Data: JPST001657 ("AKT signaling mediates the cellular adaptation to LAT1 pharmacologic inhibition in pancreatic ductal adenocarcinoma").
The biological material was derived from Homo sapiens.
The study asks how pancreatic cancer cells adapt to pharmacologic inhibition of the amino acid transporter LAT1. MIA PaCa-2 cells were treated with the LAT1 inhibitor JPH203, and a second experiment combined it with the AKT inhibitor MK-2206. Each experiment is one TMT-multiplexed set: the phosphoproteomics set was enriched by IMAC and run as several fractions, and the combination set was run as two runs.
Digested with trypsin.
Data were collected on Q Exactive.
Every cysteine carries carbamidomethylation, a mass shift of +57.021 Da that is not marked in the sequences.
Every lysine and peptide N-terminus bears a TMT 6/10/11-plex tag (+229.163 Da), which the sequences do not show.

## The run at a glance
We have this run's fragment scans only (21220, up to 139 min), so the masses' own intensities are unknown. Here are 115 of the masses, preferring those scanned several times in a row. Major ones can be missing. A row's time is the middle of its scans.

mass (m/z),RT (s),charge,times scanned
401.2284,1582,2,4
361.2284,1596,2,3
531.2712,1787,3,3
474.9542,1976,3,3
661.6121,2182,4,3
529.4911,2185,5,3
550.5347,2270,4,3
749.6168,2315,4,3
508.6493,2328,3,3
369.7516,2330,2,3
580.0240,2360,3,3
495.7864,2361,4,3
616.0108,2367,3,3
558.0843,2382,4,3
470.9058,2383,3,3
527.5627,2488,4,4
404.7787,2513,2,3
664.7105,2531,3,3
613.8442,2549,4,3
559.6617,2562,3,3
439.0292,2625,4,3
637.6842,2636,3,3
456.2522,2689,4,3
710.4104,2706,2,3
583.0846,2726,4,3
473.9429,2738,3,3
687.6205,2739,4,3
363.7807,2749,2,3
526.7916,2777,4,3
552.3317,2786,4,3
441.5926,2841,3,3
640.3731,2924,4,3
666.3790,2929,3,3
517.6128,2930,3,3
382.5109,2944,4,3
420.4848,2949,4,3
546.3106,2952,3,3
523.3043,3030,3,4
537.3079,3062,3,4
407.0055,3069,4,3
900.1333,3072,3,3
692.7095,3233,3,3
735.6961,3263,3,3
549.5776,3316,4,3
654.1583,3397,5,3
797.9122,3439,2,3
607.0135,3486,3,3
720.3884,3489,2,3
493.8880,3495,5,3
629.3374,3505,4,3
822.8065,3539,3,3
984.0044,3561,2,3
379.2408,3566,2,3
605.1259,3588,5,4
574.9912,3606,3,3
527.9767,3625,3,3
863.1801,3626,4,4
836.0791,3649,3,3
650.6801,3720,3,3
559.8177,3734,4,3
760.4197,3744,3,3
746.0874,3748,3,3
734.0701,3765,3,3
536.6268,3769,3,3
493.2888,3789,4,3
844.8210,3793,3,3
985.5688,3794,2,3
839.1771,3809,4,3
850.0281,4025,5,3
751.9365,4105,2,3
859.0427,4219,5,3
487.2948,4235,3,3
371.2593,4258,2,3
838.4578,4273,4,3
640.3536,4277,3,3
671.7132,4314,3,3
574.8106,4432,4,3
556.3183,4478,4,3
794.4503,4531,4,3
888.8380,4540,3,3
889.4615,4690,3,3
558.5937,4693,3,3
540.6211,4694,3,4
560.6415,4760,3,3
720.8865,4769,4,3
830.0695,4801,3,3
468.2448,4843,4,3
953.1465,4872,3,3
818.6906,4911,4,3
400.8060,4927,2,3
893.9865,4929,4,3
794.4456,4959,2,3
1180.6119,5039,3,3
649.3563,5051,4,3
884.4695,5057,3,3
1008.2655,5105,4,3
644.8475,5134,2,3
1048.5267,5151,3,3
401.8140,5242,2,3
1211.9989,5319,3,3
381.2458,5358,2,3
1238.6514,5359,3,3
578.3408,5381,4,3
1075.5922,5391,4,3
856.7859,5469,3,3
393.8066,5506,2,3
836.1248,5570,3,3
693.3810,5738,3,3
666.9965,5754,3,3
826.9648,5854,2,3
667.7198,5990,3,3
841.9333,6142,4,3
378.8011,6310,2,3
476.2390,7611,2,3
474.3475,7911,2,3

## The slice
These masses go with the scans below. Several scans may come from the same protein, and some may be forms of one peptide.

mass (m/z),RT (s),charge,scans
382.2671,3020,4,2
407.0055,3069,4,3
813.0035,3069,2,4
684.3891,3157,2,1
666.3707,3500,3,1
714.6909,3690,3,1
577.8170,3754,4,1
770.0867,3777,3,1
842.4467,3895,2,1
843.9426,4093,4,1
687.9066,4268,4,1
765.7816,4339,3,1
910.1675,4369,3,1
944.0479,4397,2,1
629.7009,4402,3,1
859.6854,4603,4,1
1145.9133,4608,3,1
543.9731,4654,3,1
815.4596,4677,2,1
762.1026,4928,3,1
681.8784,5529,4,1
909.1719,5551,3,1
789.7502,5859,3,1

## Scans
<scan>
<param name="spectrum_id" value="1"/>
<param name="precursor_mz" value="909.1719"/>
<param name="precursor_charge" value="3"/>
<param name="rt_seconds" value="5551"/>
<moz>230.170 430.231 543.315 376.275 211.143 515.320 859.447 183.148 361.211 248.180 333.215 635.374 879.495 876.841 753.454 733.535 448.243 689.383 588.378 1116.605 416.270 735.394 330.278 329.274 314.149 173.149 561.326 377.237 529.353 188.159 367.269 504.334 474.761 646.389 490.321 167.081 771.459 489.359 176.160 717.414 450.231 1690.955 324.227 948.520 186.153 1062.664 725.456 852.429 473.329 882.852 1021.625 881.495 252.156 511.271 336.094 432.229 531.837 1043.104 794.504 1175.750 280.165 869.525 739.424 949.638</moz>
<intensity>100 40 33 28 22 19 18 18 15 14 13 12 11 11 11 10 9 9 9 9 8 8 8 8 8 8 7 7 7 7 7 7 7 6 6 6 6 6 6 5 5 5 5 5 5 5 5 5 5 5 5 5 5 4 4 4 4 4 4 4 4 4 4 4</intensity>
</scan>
Suggested sequence: MS[+79.9663]LPLLAGGVADDINTNKK isolated at M+1
Certainty: high
Runners-up: none found
Source protein: Disks large-associated protein 5 (DLGAP5, Q15398)
Annotation:
230.17,cleaved tag
324.23,internal LPL
333.22,a1
361.21,b1
367.27,y2²⁺
376.28,y1
430.23,b2-H3PO4
531.84,y5²⁺
543.32,b3-H3PO4
588.38,y6²⁺
733.54,y2
753.45,b5-H3PO4
1062.66,y5
1175.75,y6

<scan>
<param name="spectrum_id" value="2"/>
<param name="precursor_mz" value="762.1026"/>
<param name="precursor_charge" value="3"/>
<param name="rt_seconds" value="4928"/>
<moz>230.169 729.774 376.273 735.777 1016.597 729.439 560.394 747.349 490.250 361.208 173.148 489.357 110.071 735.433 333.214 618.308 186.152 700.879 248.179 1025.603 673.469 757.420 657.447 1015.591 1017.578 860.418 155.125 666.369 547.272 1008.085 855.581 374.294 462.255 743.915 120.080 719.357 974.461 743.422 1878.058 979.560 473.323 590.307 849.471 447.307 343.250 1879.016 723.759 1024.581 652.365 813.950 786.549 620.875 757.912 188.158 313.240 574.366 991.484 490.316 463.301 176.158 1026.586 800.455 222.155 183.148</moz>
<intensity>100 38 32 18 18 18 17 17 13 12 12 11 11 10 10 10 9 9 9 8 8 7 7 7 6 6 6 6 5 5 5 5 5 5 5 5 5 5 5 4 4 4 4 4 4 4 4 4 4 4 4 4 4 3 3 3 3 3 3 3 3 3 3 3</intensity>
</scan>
Suggested sequence: MEGAEINKS[+79.9663]LLALK
Certainty: very high
Runners-up: none found
Source protein: Kinesin-like protein KIF2C (KIF2C, Q99661)
Annotation:
230.17,cleaved tag
333.21,a1
361.21,b1
376.27,y1
462.26,a2
489.36,y2
490.25,b2
547.27,b3
560.39,y3
618.31,b4
666.37,b8²⁺
700.88,b9-H3PO4²⁺
719.36,a5
729.44,parent-H3PO4³⁺
729.77,parent-H3PO4³⁺ 13C
747.35,b5
757.42,b10-H3PO4²⁺
855.58,y6-H3PO4

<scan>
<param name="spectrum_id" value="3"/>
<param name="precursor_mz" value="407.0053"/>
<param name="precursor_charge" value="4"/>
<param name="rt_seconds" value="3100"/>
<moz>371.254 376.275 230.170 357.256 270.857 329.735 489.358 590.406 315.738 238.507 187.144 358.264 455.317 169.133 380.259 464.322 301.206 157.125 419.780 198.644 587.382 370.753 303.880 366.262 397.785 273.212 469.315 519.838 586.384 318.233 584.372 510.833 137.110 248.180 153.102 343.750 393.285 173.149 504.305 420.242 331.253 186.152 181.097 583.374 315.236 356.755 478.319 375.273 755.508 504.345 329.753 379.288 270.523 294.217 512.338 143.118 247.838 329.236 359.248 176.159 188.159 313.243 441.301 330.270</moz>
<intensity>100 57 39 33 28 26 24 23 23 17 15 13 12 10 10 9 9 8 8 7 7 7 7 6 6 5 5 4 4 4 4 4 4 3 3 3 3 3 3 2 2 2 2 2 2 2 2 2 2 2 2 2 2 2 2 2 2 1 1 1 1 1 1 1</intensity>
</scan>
Suggested sequence: AKT[+79.9663]PVTLK
Certainty: very high
Runners-up: none found
Source protein: Lamina-associated polypeptide 2, isoforms beta/gamma (TMPO, P42167)
Annotation:
230.17,cleaved tag
273.21,a1
301.21,b1
329.74,b2²⁺
358.26,y1-H2O
359.25,y1-NH3
371.25,b3-H3PO4²⁺
376.28,y1
419.78,b4-H3PO4²⁺
420.24,b3²⁺
469.32,b5-H3PO4²⁺
489.36,y2
519.84,b6-H3PO4²⁺
590.41,y3

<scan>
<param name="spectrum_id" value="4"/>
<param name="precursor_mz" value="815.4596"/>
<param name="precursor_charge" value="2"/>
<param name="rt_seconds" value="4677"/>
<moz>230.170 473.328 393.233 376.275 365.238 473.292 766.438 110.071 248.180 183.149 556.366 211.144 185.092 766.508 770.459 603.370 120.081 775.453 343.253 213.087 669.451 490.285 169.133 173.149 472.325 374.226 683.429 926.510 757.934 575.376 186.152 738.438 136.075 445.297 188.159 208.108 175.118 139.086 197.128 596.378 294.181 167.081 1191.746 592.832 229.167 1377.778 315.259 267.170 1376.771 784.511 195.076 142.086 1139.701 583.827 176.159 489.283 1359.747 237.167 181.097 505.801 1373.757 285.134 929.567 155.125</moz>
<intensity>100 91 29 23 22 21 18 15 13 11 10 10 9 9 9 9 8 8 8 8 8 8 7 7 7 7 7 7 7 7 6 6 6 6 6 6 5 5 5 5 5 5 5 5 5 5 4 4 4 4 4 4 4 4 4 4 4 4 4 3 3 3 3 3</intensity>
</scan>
Suggested sequence: YPIYPLT[+79.9663]PK
Certainty: very high
Runners-up: none found
Source protein: DNA polymerase zeta catalytic subunit (REV3L, O60673)
Annotation:
136.08,imm Y
230.17,cleaved tag
365.24,a1
376.28,y1
393.23,b1
473.33,y2
490.29,b2
556.37,y3-H3PO4
575.38,a3
603.37,b3
669.45,y4-H3PO4
738.44,a4
766.44,b4
766.51,y5-H3PO4
929.57,y6-H3PO4
1139.70,y8-H3PO4

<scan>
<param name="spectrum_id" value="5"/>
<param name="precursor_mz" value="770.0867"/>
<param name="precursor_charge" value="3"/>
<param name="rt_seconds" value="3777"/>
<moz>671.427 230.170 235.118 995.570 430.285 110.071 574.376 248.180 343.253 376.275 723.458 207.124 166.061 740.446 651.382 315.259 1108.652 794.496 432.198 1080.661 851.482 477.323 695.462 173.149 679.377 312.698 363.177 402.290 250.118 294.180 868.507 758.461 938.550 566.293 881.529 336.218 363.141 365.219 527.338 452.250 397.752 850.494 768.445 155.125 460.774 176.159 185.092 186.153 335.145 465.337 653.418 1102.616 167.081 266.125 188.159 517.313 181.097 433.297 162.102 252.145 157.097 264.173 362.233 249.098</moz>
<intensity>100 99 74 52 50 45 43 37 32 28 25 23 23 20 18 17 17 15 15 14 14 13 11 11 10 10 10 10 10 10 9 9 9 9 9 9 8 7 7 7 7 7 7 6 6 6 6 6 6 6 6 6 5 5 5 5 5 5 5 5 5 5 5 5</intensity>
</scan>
Suggested sequence: LSPPVASGGIPHQS[+79.9663]PPTK
Certainty: very high
Runners-up: none found
Source protein: Msx2-interacting protein (SPEN, Q96T58)
Annotation:
110.07,imm H
157.10,internal SP-CO
167.08,internal SP-H2O
185.09,internal SP
207.12,internal PH-CO
230.17,cleaved tag
235.12,internal PH
266.13,internal HQ
294.18,internal PPV
315.26,a1
336.22,y4²⁺
343.25,b1
363.18,internal PHQ
365.22,internal PPVA
376.28,y1
402.29,a2
430.29,b2
452.25,internal PPVAS
477.32,y2
527.34,b3
574.38,y3
653.42,y4-H2O
671.43,y4
695.46,a5
723.46,b5
740.45,y5-H3PO4
794.50,b6
868.51,y6-H3PO4
881.53,b7
938.55,b8
995.57,b9
1080.66,a10
1102.62,y8-H3PO4
1108.65,b10

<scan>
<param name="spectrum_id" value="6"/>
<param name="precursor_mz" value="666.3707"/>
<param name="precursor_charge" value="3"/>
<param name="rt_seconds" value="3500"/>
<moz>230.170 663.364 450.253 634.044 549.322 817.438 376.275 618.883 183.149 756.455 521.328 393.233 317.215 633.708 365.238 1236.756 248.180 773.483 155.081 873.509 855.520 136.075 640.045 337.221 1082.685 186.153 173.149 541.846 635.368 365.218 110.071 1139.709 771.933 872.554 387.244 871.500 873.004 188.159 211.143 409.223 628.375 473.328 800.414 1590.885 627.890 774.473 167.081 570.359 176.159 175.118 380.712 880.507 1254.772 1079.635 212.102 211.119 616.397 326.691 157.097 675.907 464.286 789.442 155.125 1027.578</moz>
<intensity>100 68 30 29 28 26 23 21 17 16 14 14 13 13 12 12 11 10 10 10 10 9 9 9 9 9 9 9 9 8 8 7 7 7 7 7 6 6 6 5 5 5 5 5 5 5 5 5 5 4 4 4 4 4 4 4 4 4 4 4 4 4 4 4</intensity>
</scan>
Suggested sequence: YGVNPGPIVGT[+79.9663]TRK
Certainty: high
Runners-up: none found
Source protein: Lamina-associated polypeptide 2, isoforms beta/gamma (TMPO, P42167)
Annotation:
136.08,imm Y
155.08,internal PG
157.10,internal GV
183.15,internal PI-CO
211.14,internal PI
212.10,internal NP
230.17,cleaved tag
317.22,y3²⁺
365.22,internal PGPI
365.24,a1
376.28,y1
387.24,y5-H3PO4²⁺
393.23,b1
450.25,b2
464.29,internal PGPIV
521.33,a3
541.85,y8-H3PO4²⁺
549.32,b3
570.36,y9-H3PO4²⁺
616.40,y3-NH3
618.88,y10-H3PO4²⁺
633.71,parent-H3PO4³⁺
634.04,parent-H3PO4³⁺ 13C
635.37,a4
663.36,b4
675.91,y11-H3PO4²⁺
773.48,y5-H3PO4
789.44,a6
800.41,b6-NH3
817.44,b6
872.55,y6-H3PO4
1027.58,b8
1082.69,y8-H3PO4
1139.71,y9-H3PO4
1236.76,y10-H3PO4

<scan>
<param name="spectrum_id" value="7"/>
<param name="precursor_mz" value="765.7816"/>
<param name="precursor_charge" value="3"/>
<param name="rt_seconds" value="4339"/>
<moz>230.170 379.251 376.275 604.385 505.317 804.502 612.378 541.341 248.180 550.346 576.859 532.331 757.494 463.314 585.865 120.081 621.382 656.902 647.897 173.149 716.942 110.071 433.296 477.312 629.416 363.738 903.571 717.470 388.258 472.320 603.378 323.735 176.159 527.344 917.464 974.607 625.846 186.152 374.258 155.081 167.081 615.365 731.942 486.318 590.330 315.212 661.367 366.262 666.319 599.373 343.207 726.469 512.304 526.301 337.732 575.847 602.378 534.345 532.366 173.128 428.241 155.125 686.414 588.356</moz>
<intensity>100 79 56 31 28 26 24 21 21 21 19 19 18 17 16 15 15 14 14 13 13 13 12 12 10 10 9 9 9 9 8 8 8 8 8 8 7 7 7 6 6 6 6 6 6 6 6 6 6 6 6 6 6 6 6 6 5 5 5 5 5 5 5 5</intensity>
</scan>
Suggested sequence: SKT[+79.9663]PVQAAAVSIVEK
Certainty: high
Runners-up: none found
Source protein: Msx2-interacting protein (SPEN, Q96T58)
Annotation:
230.17,cleaved tag
337.73,b2²⁺
376.28,y1
379.25,b3-H3PO4²⁺
428.24,b3²⁺
477.31,b5-H3PO4²⁺
505.32,y2
526.30,b5²⁺
541.34,b6-H3PO4²⁺
576.86,b7-H3PO4²⁺
590.33,b6²⁺
604.39,y3
612.38,b8-H3PO4²⁺
625.85,b7²⁺
647.90,b9-H3PO4²⁺
661.37,b8²⁺
717.47,y4
757.49,b3-H3PO4
804.50,y5
903.57,y6
974.61,y7

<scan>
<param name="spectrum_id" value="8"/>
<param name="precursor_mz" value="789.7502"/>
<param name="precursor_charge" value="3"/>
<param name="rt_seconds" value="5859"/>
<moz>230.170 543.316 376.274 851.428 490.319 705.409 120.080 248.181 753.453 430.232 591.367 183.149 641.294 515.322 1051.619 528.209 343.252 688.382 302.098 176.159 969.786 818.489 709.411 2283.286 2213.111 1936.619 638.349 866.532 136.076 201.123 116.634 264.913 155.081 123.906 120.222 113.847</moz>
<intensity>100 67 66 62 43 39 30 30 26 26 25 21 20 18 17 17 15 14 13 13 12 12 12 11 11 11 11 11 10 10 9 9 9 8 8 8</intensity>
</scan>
Suggested sequence: MS[+79.9663]LPLLAGGVADDINTNK
Certainty: very high
Runners-up: none found
Source protein: Disks large-associated protein 5 (DLGAP5, Q15398)
Annotation:
230.17,cleaved tag
302.10,internal ADD
376.27,y1
430.23,b2-H3PO4
490.32,y2
528.21,b2
543.32,b3-H3PO4
591.37,y3
641.29,b3
688.38,y4-NH3
705.41,y4
753.45,b5-H3PO4
818.49,y5
851.43,b5
866.53,b6-H3PO4
1051.62,b9-H3PO4

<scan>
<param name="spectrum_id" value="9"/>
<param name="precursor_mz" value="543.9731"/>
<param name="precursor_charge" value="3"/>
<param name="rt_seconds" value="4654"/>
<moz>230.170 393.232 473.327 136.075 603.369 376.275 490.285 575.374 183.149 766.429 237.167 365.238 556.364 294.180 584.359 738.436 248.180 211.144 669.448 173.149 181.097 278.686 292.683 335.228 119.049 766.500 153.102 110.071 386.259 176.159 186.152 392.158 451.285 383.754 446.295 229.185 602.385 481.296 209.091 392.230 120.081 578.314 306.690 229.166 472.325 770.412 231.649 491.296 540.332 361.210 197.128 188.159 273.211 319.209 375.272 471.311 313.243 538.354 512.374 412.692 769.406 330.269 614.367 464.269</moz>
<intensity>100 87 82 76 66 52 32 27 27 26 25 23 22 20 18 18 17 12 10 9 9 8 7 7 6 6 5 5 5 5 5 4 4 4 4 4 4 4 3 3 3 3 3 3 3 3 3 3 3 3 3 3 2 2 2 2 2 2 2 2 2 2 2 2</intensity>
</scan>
Same neutral mass as scan 4, in a different charge state and at about the same time. Recurring here: scan 4's b1, b2, b3, b4, y1 and y2.
Suggested sequence: YPIYPLT[+79.9663]PK
Certainty: very high
Runners-up: none found
Source protein: DNA polymerase zeta catalytic subunit (REV3L, O60673)
Annotation:
136.08,imm Y
183.15,internal PI-CO
211.14,internal PI
230.17,cleaved tag
237.17,y2²⁺
278.69,y3-H3PO4²⁺
335.23,y4-H3PO4²⁺
365.24,a1
376.28,y1
383.75,y5-H3PO4²⁺
392.16,internal PLT[+79.9663]
393.23,b1
473.33,y2
490.29,b2
556.36,y3-H3PO4
575.37,a3
603.37,b3
669.45,y4-H3PO4
738.44,a4
766.43,b4
766.50,y5-H3PO4

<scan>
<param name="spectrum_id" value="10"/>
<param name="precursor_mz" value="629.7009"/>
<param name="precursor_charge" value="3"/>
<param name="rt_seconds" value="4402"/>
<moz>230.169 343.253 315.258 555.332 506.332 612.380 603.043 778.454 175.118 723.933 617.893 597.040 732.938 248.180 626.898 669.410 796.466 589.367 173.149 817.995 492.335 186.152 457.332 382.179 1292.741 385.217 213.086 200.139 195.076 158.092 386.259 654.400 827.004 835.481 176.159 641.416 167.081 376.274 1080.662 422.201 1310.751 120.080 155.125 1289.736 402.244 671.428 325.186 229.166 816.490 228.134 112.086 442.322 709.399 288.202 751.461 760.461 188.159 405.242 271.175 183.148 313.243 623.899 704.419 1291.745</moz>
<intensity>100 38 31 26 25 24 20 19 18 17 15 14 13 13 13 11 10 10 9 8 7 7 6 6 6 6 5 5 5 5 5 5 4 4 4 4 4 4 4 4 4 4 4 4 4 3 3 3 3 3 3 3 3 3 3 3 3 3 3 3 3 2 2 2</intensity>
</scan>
Suggested sequence: LPDVKPS[+79.9663]PINLR
Certainty: very high
Runners-up: none found
Source protein: BCLAF1 and THRAP3 family member 3 (BCLAF3, A2AJT9)
Annotation:
112.09,imm R-NH3
158.09,y1-NH3
175.12,y1
200.14,internal IN-CO
213.09,internal PD
228.13,internal IN
230.17,cleaved tag
271.18,y2-NH3
288.20,y2
315.26,a1
325.19,internal PIN
343.25,b1
385.22,y3-NH3
402.24,y3
457.33,internal VK
506.33,b5²⁺
555.33,b3
589.37,b7-H3PO4²⁺
597.04,parent-H3PO4³⁺
612.38,y5
617.89,y9-H3PO4²⁺
654.40,b4
669.41,internal PDVK
723.93,y11-H3PO4²⁺
751.46,b10-H3PO4²⁺
778.45,y7-H3PO4

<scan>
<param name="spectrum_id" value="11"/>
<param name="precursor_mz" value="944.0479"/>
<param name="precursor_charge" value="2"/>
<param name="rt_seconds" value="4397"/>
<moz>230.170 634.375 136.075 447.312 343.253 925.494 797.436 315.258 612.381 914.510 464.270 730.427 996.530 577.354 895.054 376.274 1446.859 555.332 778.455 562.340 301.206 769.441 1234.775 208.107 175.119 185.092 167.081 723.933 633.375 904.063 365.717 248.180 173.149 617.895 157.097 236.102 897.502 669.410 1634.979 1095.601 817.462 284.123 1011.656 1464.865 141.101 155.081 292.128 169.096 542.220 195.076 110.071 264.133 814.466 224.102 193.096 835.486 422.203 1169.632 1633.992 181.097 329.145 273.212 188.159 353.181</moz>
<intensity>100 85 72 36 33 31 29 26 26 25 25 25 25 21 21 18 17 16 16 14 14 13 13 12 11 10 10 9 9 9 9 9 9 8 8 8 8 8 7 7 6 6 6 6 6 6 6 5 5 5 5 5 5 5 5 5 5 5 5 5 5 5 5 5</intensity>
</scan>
Same neutral mass as scan 10, at another charge and at about the same time. Recurring here: that scan's b1, b3, y1 and y5.
Suggested sequence: LPDVKPS[+79.9663]PINLR
Certainty: high
Runners-up: none found
Source protein: BCLAF1 and THRAP3 family member 3 (BCLAF3, A2AJT9)
Annotation:
175.12,y1
230.17,cleaved tag
315.26,a1
343.25,b1
555.33,b3
612.38,y5
617.90,y9-H3PO4²⁺
669.41,internal PDVK
723.93,y11-H3PO4²⁺
778.46,y7-H3PO4
895.05,parent-H3PO4²⁺
1011.66,b5
1234.78,y9-H3PO4
1446.86,y11-H3PO4

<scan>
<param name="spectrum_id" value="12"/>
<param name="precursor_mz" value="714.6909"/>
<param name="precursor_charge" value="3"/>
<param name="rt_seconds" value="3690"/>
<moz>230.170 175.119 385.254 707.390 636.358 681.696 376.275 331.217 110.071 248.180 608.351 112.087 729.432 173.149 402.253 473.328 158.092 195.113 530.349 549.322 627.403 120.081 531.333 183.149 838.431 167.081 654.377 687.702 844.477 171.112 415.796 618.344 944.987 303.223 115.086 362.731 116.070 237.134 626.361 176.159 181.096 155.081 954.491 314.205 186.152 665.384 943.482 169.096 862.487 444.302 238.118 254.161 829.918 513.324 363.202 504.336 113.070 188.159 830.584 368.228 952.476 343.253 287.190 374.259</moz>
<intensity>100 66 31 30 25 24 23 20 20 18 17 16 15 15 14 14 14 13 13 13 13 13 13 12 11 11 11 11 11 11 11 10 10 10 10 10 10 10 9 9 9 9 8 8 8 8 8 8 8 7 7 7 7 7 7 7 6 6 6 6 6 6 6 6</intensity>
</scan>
Suggested sequence: TAFSAMTQNPRPGS[+79.9663]PLR isolated at M+2
Certainty: moderate
Runners-up: TAFSAMT[+79.9663]QNPRPGSPLR isolated at M+2, very low
The peaks do not settle the modification site.
Source protein: DNA polymerase zeta catalytic subunit (REV3L, O60673)
Annotation (top candidate):
112.09,imm R-NH3
120.08,imm F
158.09,y1-NH3
175.12,y1
230.17,cleaved tag
303.22,a1
331.22,b1
368.23,y3-NH3
374.26,a2
385.25,y3
402.25,b2
549.32,b3
608.35,y6-H3PO4
618.34,b4-H2O
636.36,b4
707.39,b5
838.43,b6

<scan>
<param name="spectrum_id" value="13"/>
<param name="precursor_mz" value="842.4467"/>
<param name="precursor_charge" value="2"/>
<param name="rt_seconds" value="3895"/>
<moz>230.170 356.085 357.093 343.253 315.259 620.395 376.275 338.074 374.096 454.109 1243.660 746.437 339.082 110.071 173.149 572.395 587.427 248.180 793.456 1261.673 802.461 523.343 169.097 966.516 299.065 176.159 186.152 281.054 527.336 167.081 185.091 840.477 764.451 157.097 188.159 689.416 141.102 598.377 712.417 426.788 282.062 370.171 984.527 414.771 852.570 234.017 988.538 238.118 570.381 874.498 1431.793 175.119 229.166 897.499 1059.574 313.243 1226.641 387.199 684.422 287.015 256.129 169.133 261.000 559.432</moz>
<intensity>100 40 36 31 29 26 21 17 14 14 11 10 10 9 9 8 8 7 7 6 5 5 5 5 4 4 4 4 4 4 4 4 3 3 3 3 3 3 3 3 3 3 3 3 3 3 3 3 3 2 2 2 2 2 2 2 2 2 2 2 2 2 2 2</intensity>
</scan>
Suggested sequence: LPSANQGS[+79.9663]PFK
Certainty: very high
Runners-up: none found
Source protein: N-acetyltransferase ESCO2 (ESCO2, Q56NI9)
Annotation:
230.17,cleaved tag
238.12,internal PSA-H2O
256.13,internal PSA
315.26,a1
343.25,b1
370.17,internal PSAN
376.28,y1
523.34,y2
527.34,b3
570.38,a4
598.38,b4
620.40,y3
684.42,a5
689.42,y4-H3PO4
712.42,b5
746.44,y5-H3PO4
793.46,parent-H3PO4²⁺
840.48,b6
874.50,y6-H3PO4
897.50,b7
966.52,b8-H3PO4
988.54,y7-H3PO4
1059.57,y8-H3PO4
1243.66,y10-H3PO4

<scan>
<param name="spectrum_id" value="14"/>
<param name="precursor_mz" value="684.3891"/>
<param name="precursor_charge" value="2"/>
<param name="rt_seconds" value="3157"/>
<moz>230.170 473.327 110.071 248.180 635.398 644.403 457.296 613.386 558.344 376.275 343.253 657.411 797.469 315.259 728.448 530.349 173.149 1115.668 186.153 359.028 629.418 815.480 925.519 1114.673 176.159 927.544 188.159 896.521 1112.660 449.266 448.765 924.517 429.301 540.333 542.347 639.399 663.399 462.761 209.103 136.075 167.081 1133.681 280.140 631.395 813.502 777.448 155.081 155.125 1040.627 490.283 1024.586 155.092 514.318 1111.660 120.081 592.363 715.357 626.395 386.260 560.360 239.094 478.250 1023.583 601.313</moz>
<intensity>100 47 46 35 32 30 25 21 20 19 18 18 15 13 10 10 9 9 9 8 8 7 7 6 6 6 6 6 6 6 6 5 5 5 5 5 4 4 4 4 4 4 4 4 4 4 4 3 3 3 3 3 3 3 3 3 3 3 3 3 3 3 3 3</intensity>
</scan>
Suggested sequence: LNTVAS[+79.9663]PK
Certainty: very high
Runners-up: none found
Source protein: Msx2-interacting protein (SPEN, Q96T58)
Annotation:
230.17,cleaved tag
315.26,a1
343.25,b1
376.28,y1
429.30,a2
457.30,b2
473.33,y2
530.35,a3
540.33,b3-H2O
542.35,y3-H3PO4
558.34,b3
613.39,y4-H3PO4
629.42,a4
635.40,parent-H3PO4²⁺
639.40,b4-H2O
657.41,b4
728.45,b5
797.47,b6-H3PO4
813.50,y6-H3PO4
927.54,y7-H3PO4

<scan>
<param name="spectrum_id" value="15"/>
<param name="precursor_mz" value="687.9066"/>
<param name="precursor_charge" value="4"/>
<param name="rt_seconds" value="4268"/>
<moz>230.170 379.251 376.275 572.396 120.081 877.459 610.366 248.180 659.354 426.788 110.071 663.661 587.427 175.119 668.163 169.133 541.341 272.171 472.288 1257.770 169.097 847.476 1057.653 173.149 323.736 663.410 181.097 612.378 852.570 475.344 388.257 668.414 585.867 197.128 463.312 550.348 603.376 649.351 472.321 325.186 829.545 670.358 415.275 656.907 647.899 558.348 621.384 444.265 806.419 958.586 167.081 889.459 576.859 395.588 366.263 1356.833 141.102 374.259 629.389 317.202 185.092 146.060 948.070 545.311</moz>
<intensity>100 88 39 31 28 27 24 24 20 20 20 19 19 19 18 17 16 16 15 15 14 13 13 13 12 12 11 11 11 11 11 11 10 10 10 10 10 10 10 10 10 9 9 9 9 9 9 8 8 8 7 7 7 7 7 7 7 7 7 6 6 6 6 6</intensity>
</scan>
Against scan 7, the neutral mass is about 453.27 Da heavier. Moved by the same mass: scan 7's y1 to 829.55 (y5 here), y2 to 958.59 (y6 here), y3 to 1057.65 (y7 here), y5 to 1257.77 (y9 here), y6 to 1356.83 (y10 here).
Suggested sequence: SKT[+79.9663]PVQAAAVSIVEKPVTR
Certainty: very high
Runners-up: none found
Source protein: Msx2-interacting protein (SPEN, Q96T58)
Annotation:
175.12,y1
230.17,cleaved tag
317.20,b1
325.19,internal PVQ
379.25,b3-H3PO4²⁺
415.28,y5²⁺
472.29,y4
541.34,b6-H3PO4²⁺
576.86,b7-H3PO4²⁺
585.87,y8²⁺
612.38,b8-H3PO4²⁺
629.39,y9²⁺
647.90,b9-H3PO4²⁺
663.41,parent-H3PO4⁴⁺
663.66,parent-H3PO4⁴⁺ 13C
829.55,y5
958.59,y6
1057.65,y7
1257.77,y9
1356.83,y10

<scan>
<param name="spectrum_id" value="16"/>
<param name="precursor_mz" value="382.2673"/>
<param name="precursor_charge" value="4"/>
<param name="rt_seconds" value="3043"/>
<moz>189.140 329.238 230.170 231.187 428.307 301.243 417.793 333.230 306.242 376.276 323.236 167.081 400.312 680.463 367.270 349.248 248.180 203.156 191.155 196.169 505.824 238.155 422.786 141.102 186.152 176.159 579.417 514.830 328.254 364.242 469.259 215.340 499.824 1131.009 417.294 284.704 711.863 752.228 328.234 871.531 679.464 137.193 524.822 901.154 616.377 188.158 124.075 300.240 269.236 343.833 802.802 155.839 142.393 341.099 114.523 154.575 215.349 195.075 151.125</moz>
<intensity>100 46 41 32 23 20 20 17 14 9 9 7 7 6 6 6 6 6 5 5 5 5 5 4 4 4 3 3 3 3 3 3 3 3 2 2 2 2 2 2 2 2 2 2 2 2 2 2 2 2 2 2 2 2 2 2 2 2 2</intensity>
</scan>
Suggested sequence: unidentified

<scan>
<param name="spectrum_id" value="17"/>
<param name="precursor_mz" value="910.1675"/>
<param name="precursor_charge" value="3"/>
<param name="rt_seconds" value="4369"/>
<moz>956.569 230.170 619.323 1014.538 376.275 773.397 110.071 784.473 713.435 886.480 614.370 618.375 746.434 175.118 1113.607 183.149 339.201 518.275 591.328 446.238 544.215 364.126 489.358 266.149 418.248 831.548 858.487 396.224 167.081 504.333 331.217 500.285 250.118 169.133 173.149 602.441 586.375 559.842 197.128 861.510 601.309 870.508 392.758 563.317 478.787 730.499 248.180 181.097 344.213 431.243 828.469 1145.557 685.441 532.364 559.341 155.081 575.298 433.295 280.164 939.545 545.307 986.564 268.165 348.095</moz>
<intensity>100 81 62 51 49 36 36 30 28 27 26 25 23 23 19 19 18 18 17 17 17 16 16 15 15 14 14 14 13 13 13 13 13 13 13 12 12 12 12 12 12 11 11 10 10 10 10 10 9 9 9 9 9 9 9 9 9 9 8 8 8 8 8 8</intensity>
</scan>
Suggested sequence: TSPVVAPTSEPSS[+79.9663]PLHTQLLK isolated at M+1
Certainty: low
Runners-up: TSPVVAPTSEPS[+79.9663]SPLHTQLLK isolated at M+1, very low; TSPVVAPTS[+79.9663]EPSSPLHTQLLK isolated at M+1, very low; TSPVVAPT[+79.9663]SEPSSPLHTQLLK isolated at M+1, very low
The peaks do not settle the modification site.
Source protein: SLIT-ROBO Rho GTPase-activating protein 2 (SRGAP2, O75044)
Annotation (top candidate):
110.07,imm H
230.17,cleaved tag
268.17,internal VAP
331.22,b1
376.28,y1
418.25,b2
489.36,y2
586.38,a4
602.44,y3
614.37,b4
685.44,a5
713.44,b5
730.50,y4
784.47,b6
831.55,y5
1014.54,b18-H3PO4²⁺

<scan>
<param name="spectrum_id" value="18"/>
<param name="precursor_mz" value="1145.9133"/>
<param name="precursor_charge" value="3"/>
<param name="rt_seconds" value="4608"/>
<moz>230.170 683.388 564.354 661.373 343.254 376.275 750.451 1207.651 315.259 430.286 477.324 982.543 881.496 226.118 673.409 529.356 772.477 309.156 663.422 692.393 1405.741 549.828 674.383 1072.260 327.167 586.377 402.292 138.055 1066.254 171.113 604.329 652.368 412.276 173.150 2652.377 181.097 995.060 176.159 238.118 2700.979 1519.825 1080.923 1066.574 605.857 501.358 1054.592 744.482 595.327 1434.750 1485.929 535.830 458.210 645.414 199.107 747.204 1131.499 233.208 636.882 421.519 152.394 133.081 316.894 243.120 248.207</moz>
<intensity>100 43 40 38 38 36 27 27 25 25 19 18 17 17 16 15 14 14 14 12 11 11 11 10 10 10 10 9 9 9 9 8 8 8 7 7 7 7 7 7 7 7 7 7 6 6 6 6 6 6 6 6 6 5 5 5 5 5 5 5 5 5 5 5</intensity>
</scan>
Suggested sequence: LSVGSVTS[+79.9663]RPSTPTLGT[+79.9663]PTPQTMSVSTK
Certainty: very low
Runners-up: LSVGSVT[+79.9663]SRPSTPTLGT[+79.9663]PTPQTMSVSTK, very low; LSVGSVTS[+79.9663]RPSTPTLGTPT[+79.9663]PQTMSVSTK, very low; LSVGSVTS[+79.9663]RPSTPT[+79.9663]LGTPTPQTMSVSTK, very low
The peaks do not settle the modification site.
Source protein: Transcription initiation factor TFIID subunit 9 (TAF9, Q16594), if the peptide is right
Annotation (top candidate):
171.11,internal LG
181.10,internal TP-H2O
199.11,internal TP
226.12,internal PQ
230.17,cleaved tag
309.16,internal TPQ-H2O
315.26,a1
327.17,internal TPQ
343.25,b1
376.28,y1
402.29,a2
412.28,b2-H2O
430.29,b2
458.21,internal PQTM
477.32,y2
501.36,a3
529.36,b3
549.83,b9-H3PO4²⁺
564.35,y3
586.38,b4
595.33,y9-H2O²⁺
604.33,y9²⁺
645.41,y4-H2O
663.42,y4
673.41,b5
692.39,b12-H3PO4²⁺
744.48,a6
750.45,y5
772.48,b6
881.50,y6
982.54,y7
1207.65,y9
1405.74,y11

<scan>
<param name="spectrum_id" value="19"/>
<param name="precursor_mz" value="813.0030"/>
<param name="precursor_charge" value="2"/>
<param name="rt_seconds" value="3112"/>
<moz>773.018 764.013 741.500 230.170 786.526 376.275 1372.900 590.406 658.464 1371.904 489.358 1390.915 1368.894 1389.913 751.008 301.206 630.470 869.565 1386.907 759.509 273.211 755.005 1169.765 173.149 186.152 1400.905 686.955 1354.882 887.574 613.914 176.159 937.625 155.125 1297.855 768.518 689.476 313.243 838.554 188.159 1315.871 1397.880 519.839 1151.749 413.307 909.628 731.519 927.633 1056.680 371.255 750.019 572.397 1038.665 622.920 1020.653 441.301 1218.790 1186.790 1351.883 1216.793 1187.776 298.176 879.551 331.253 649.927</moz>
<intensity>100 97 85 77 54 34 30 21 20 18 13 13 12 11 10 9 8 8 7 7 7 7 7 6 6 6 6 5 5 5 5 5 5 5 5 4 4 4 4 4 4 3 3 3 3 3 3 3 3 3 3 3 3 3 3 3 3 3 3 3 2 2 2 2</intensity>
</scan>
The same neutral mass as scan 3, in a different charge state and at about the same time. The peaks in common include that scan's b1, y1, y2 and y3.
Suggested sequence: AKT[+79.9663]PVTLK
Certainty: very high
Runners-up: none found
Source protein: Lamina-associated polypeptide 2, isoforms beta/gamma (TMPO, P42167)
Annotation:
230.17,cleaved tag
273.21,a1
298.18,internal PVT
301.21,b1
376.28,y1
489.36,y2
519.84,b6-H3PO4²⁺
572.40,y3-H2O
590.41,y3
613.91,y7-H3PO4²⁺
630.47,a2
658.46,b2
689.48,y4
741.50,b3-H3PO4
764.01,parent-H3PO4²⁺
768.52,y5-H2O
786.53,y5
838.55,b4-H3PO4
869.57,y6-H3PO4
937.63,b5-H3PO4
1038.67,b6-H3PO4
1151.75,b7-H3PO4

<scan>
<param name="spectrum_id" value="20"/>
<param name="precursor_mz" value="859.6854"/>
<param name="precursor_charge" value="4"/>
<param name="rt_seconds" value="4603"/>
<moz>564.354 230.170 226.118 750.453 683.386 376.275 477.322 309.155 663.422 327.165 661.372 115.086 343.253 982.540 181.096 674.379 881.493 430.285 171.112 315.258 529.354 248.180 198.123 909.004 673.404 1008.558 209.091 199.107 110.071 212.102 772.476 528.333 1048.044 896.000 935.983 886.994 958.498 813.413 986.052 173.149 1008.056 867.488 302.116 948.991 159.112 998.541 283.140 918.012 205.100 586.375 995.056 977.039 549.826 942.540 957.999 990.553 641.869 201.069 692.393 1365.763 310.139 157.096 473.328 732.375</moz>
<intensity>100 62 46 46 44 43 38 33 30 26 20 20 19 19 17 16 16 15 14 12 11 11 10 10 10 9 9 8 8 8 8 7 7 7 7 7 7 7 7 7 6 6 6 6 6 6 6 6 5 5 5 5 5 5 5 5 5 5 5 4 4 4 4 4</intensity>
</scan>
Suggested sequence: LSVGSVTS[+79.9663]RPSTPTLGT[+79.9663]PTPQTMSVSTK
Certainty: very low
Runners-up: LSVGSVT[+79.9663]SRPSTPTLGT[+79.9663]PTPQTMSVSTK, very low; LSVGSVTS[+79.9663]RPST[+79.9663]PTLGTPTPQTMSVSTK, very low; LSVGSVTS[+79.9663]RPSTPTLGTPT[+79.9663]PQTMSVSTK, very low
The peaks do not settle the modification site.
Source protein: Transcription initiation factor TFIID subunit 9 (TAF9, Q16594), if the peptide is right
Annotation (top candidate):
157.10,internal VG
171.11,internal LG
181.10,internal TP-H2O
198.12,internal PQ-CO
199.11,internal TP
226.12,internal PQ
230.17,cleaved tag
309.16,internal TPQ-H2O
315.26,a1
327.17,internal TPQ
343.25,b1
376.28,y1
430.29,b2
477.32,y2
529.35,b3
549.83,b9-H3PO4²⁺
564.35,y3
586.38,b4
641.87,b11-H3PO4²⁺
663.42,y4
673.40,b5
692.39,b12-H3PO4²⁺
732.38,b12-H2O²⁺
750.45,y5
772.48,b6
881.49,y6
942.54,b8-H3PO4
982.54,y7

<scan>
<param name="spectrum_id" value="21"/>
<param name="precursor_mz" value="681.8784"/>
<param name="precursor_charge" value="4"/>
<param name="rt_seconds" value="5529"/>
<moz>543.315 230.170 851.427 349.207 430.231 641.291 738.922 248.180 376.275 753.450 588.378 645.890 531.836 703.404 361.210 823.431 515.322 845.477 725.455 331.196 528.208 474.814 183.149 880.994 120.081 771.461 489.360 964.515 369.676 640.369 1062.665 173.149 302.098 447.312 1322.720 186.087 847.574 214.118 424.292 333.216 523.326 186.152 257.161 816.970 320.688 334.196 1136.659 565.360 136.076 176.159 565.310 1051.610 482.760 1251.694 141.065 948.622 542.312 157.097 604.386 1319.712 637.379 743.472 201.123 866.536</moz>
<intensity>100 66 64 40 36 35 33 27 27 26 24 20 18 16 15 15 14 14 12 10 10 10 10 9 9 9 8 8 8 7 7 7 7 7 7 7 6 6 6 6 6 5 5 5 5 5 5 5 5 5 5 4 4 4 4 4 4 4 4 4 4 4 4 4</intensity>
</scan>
Relative to scan 8, this peptide measures about 357.26 Da heavier. Recurring here: scan 8's b2, b3, b5 and y1. Moved by the same mass: that scan's y2 to 847.57 (y3 here), y3 to 948.62 (y4 here), y4 to 1062.67 (y5 here).
Suggested sequence: MS[+79.9663]LPLLAGGVADDINTNKK
Certainty: very high
Runners-up: none found
Source protein: Disks large-associated protein 5 (DLGAP5, Q15398)
Annotation:
157.10,internal GV
186.09,internal AGG
214.12,internal GGV
230.17,cleaved tag
302.10,internal ADD
333.22,a1
361.21,b1
376.28,y1
424.29,y3²⁺
430.23,b2-H3PO4
474.81,y4²⁺
523.33,y5-NH3²⁺
528.21,b2
531.84,y5²⁺
543.32,b3-H3PO4
588.38,y6²⁺
637.38,y7-NH3²⁺
640.37,b4-H3PO4
641.29,b3
645.89,y7²⁺
703.40,y8²⁺
738.92,y9²⁺
753.45,b5-H3PO4
816.97,y11²⁺
823.43,a5
845.48,y12²⁺
847.57,y3
851.43,b5
866.54,b6-H3PO4
880.99,y13²⁺
948.62,y4
964.52,b6
1051.61,b9-H3PO4
1062.67,y5

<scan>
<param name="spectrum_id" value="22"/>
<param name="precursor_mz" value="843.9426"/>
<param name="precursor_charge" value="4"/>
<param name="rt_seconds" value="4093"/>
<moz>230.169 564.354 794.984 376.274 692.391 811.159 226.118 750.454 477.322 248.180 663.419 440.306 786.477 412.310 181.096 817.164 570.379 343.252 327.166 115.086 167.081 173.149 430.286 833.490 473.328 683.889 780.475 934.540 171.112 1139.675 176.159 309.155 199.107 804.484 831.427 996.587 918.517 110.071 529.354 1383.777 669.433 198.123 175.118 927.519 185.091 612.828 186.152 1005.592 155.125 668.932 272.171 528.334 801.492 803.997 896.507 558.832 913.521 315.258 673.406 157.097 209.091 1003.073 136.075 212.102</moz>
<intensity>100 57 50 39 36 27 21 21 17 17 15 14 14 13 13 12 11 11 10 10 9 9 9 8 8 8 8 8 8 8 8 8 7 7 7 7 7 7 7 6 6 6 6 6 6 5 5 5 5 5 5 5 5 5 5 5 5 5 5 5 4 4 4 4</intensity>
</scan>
Suggested sequence: LSVGSVTSRPST[+79.9663]PTLGTPTPQTM[+15.9949]SVSTK isolated at M+1
Certainty: low
Runners-up: LSVGSVTSRPS[+79.9663]TPTLGTPTPQTM[+15.9949]SVSTK isolated at M+1, very low
The peaks do not settle the modification site.
Source protein: Transcription initiation factor TFIID subunit 9 (TAF9, Q16594), if the peptide is right
Annotation (top candidate):
230.17,cleaved tag
309.16,internal TPQ-H2O
315.26,a1
327.17,internal TPQ
343.25,b1
376.27,y1
430.29,b2
477.32,y2
529.35,b3
558.83,b9²⁺
564.35,y3
663.42,y4
673.41,b5
692.39,b12-H3PO4²⁺
750.45,y5
831.43,b14-H2O²⁺
833.49,y6-CH4SO
934.54,y7-CH4SO
1383.78,b12-H3PO4

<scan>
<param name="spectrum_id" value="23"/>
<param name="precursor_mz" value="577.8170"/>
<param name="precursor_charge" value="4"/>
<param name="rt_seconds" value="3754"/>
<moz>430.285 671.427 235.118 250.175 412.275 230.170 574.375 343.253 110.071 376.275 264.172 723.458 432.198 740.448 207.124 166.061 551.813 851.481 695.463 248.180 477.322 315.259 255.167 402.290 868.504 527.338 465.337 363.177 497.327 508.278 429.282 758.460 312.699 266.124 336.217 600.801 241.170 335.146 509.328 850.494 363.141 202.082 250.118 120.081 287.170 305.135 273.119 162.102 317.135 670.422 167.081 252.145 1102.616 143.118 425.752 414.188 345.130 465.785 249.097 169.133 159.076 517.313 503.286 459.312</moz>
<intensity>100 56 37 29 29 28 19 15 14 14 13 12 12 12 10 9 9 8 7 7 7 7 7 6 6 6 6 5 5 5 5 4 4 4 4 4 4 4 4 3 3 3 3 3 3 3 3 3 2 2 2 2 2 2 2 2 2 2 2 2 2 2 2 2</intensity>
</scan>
The same neutral mass as scan 5, at another charge and at about the same time. Shared peaks include that scan's b2, b3, b5, y1, y2, y3, y4 and y4²⁺.
Suggested sequence: LSPPVASGGIPHQS[+79.9663]PPTK
Certainty: very high
Runners-up: none found
Source protein: Msx2-interacting protein (SPEN, Q96T58)
Annotation:
110.07,imm H
159.08,internal AS
202.08,internal SGG
207.12,internal PH-CO
230.17,cleaved tag
235.12,internal PH
266.12,internal HQ
273.12,internal ASGG
315.26,a1
336.22,y4²⁺
343.25,b1
363.18,internal PHQ
376.28,y1
402.29,a2
412.28,b2-H2O
430.29,b2
459.31,y2-H2O
477.32,y2
503.29,y7-H3PO4²⁺
509.33,b3-H2O
527.34,b3
551.81,y8-H3PO4²⁺
574.38,y3
600.80,y8²⁺
671.43,y4
695.46,a5
723.46,b5
740.45,y5-H3PO4
868.50,y6-H3PO4
1102.62,y8-H3PO4

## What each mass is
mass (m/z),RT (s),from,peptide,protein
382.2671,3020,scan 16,unknown,-
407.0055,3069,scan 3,AKT[+79.9663]PVTLK,TMPO
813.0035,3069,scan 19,AKT[+79.9663]PVTLK,TMPO
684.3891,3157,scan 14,LNTVAS[+79.9663]PK,SPEN
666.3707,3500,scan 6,YGVNPGPIVGT[+79.9663]TRK,TMPO
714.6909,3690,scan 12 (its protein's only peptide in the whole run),TAFSAMTQNPRPGS[+79.9663]PLR isolated at M+2 (site uncertain),REV3L (rests on one peptide)
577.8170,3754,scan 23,LSPPVASGGIPHQS[+79.9663]PPTK,SPEN
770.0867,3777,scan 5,LSPPVASGGIPHQS[+79.9663]PPTK,SPEN
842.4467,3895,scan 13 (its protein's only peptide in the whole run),LPSANQGS[+79.9663]PFK,ESCO2 (rests on one peptide)
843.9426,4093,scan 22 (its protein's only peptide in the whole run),LSVGSVTSRPST[+79.9663]PTLGTPTPQTM[+15.9949]SVSTK isolated at M+1 (uncertain),"TAF9, if the peptide is right (rests on one peptide)"
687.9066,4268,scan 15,SKT[+79.9663]PVQAAAVSIVEKPVTR,SPEN
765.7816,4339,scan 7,SKT[+79.9663]PVQAAAVSIVEK,SPEN
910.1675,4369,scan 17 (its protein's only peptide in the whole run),TSPVVAPTSEPSS[+79.9663]PLHTQLLK isolated at M+1 (site uncertain),SRGAP2 (rests on one peptide)
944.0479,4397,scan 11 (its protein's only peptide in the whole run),LPDVKPS[+79.9663]PINLR,BCLAF3 (rests on one peptide)
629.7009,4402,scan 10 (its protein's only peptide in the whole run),LPDVKPS[+79.9663]PINLR,BCLAF3 (rests on one peptide)
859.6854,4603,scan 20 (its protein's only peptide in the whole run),LSVGSVTS[+79.9663]RPSTPTLGT[+79.9663]PTPQTMSVSTK (only a guess),"TAF9, if the peptide is right (rests on one peptide)"
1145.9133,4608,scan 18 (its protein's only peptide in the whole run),LSVGSVTS[+79.9663]RPSTPTLGT[+79.9663]PTPQTMSVSTK (only a guess),"TAF9, if the peptide is right (rests on one peptide)"
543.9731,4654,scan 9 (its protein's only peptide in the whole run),YPIYPLT[+79.9663]PK,REV3L (rests on one peptide)
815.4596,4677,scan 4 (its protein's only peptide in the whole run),YPIYPLT[+79.9663]PK,REV3L (rests on one peptide)
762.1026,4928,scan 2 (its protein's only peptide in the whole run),MEGAEINKS[+79.9663]LLALK,KIF2C (rests on one peptide)
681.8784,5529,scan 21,MS[+79.9663]LPLLAGGVADDINTNKK,DLGAP5
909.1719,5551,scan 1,MS[+79.9663]LPLLAGGVADDINTNKK isolated at M+1,DLGAP5
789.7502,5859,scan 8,MS[+79.9663]LPLLAGGVADDINTNK,DLGAP5

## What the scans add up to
- Scans 1, 8 and 21: 2 peptides of Disks large-associated protein 5 (DLGAP5, Q15398). These scans cover residues 724-742 of its 846 residues.
- Scans 3, 6 and 19: 2 peptides of Lamina-associated polypeptide 2, isoforms beta/gamma (TMPO, P42167). These scans cover residues 127-140 and 206-213 of its 454 residues.
- Scans 4, 9 and 12: 2 peptides of DNA polymerase zeta catalytic subunit (REV3L, O60673). These scans cover residues 1035-1043 and 1954-1970 of its 3130 residues.
- Scans 5, 7, 14, 15 and 23: 4 peptides of Msx2-interacting protein (SPEN, Q96T58). These scans cover residues 1057-1064, 1824-1842 and 2480-2497 of its 3664 residues.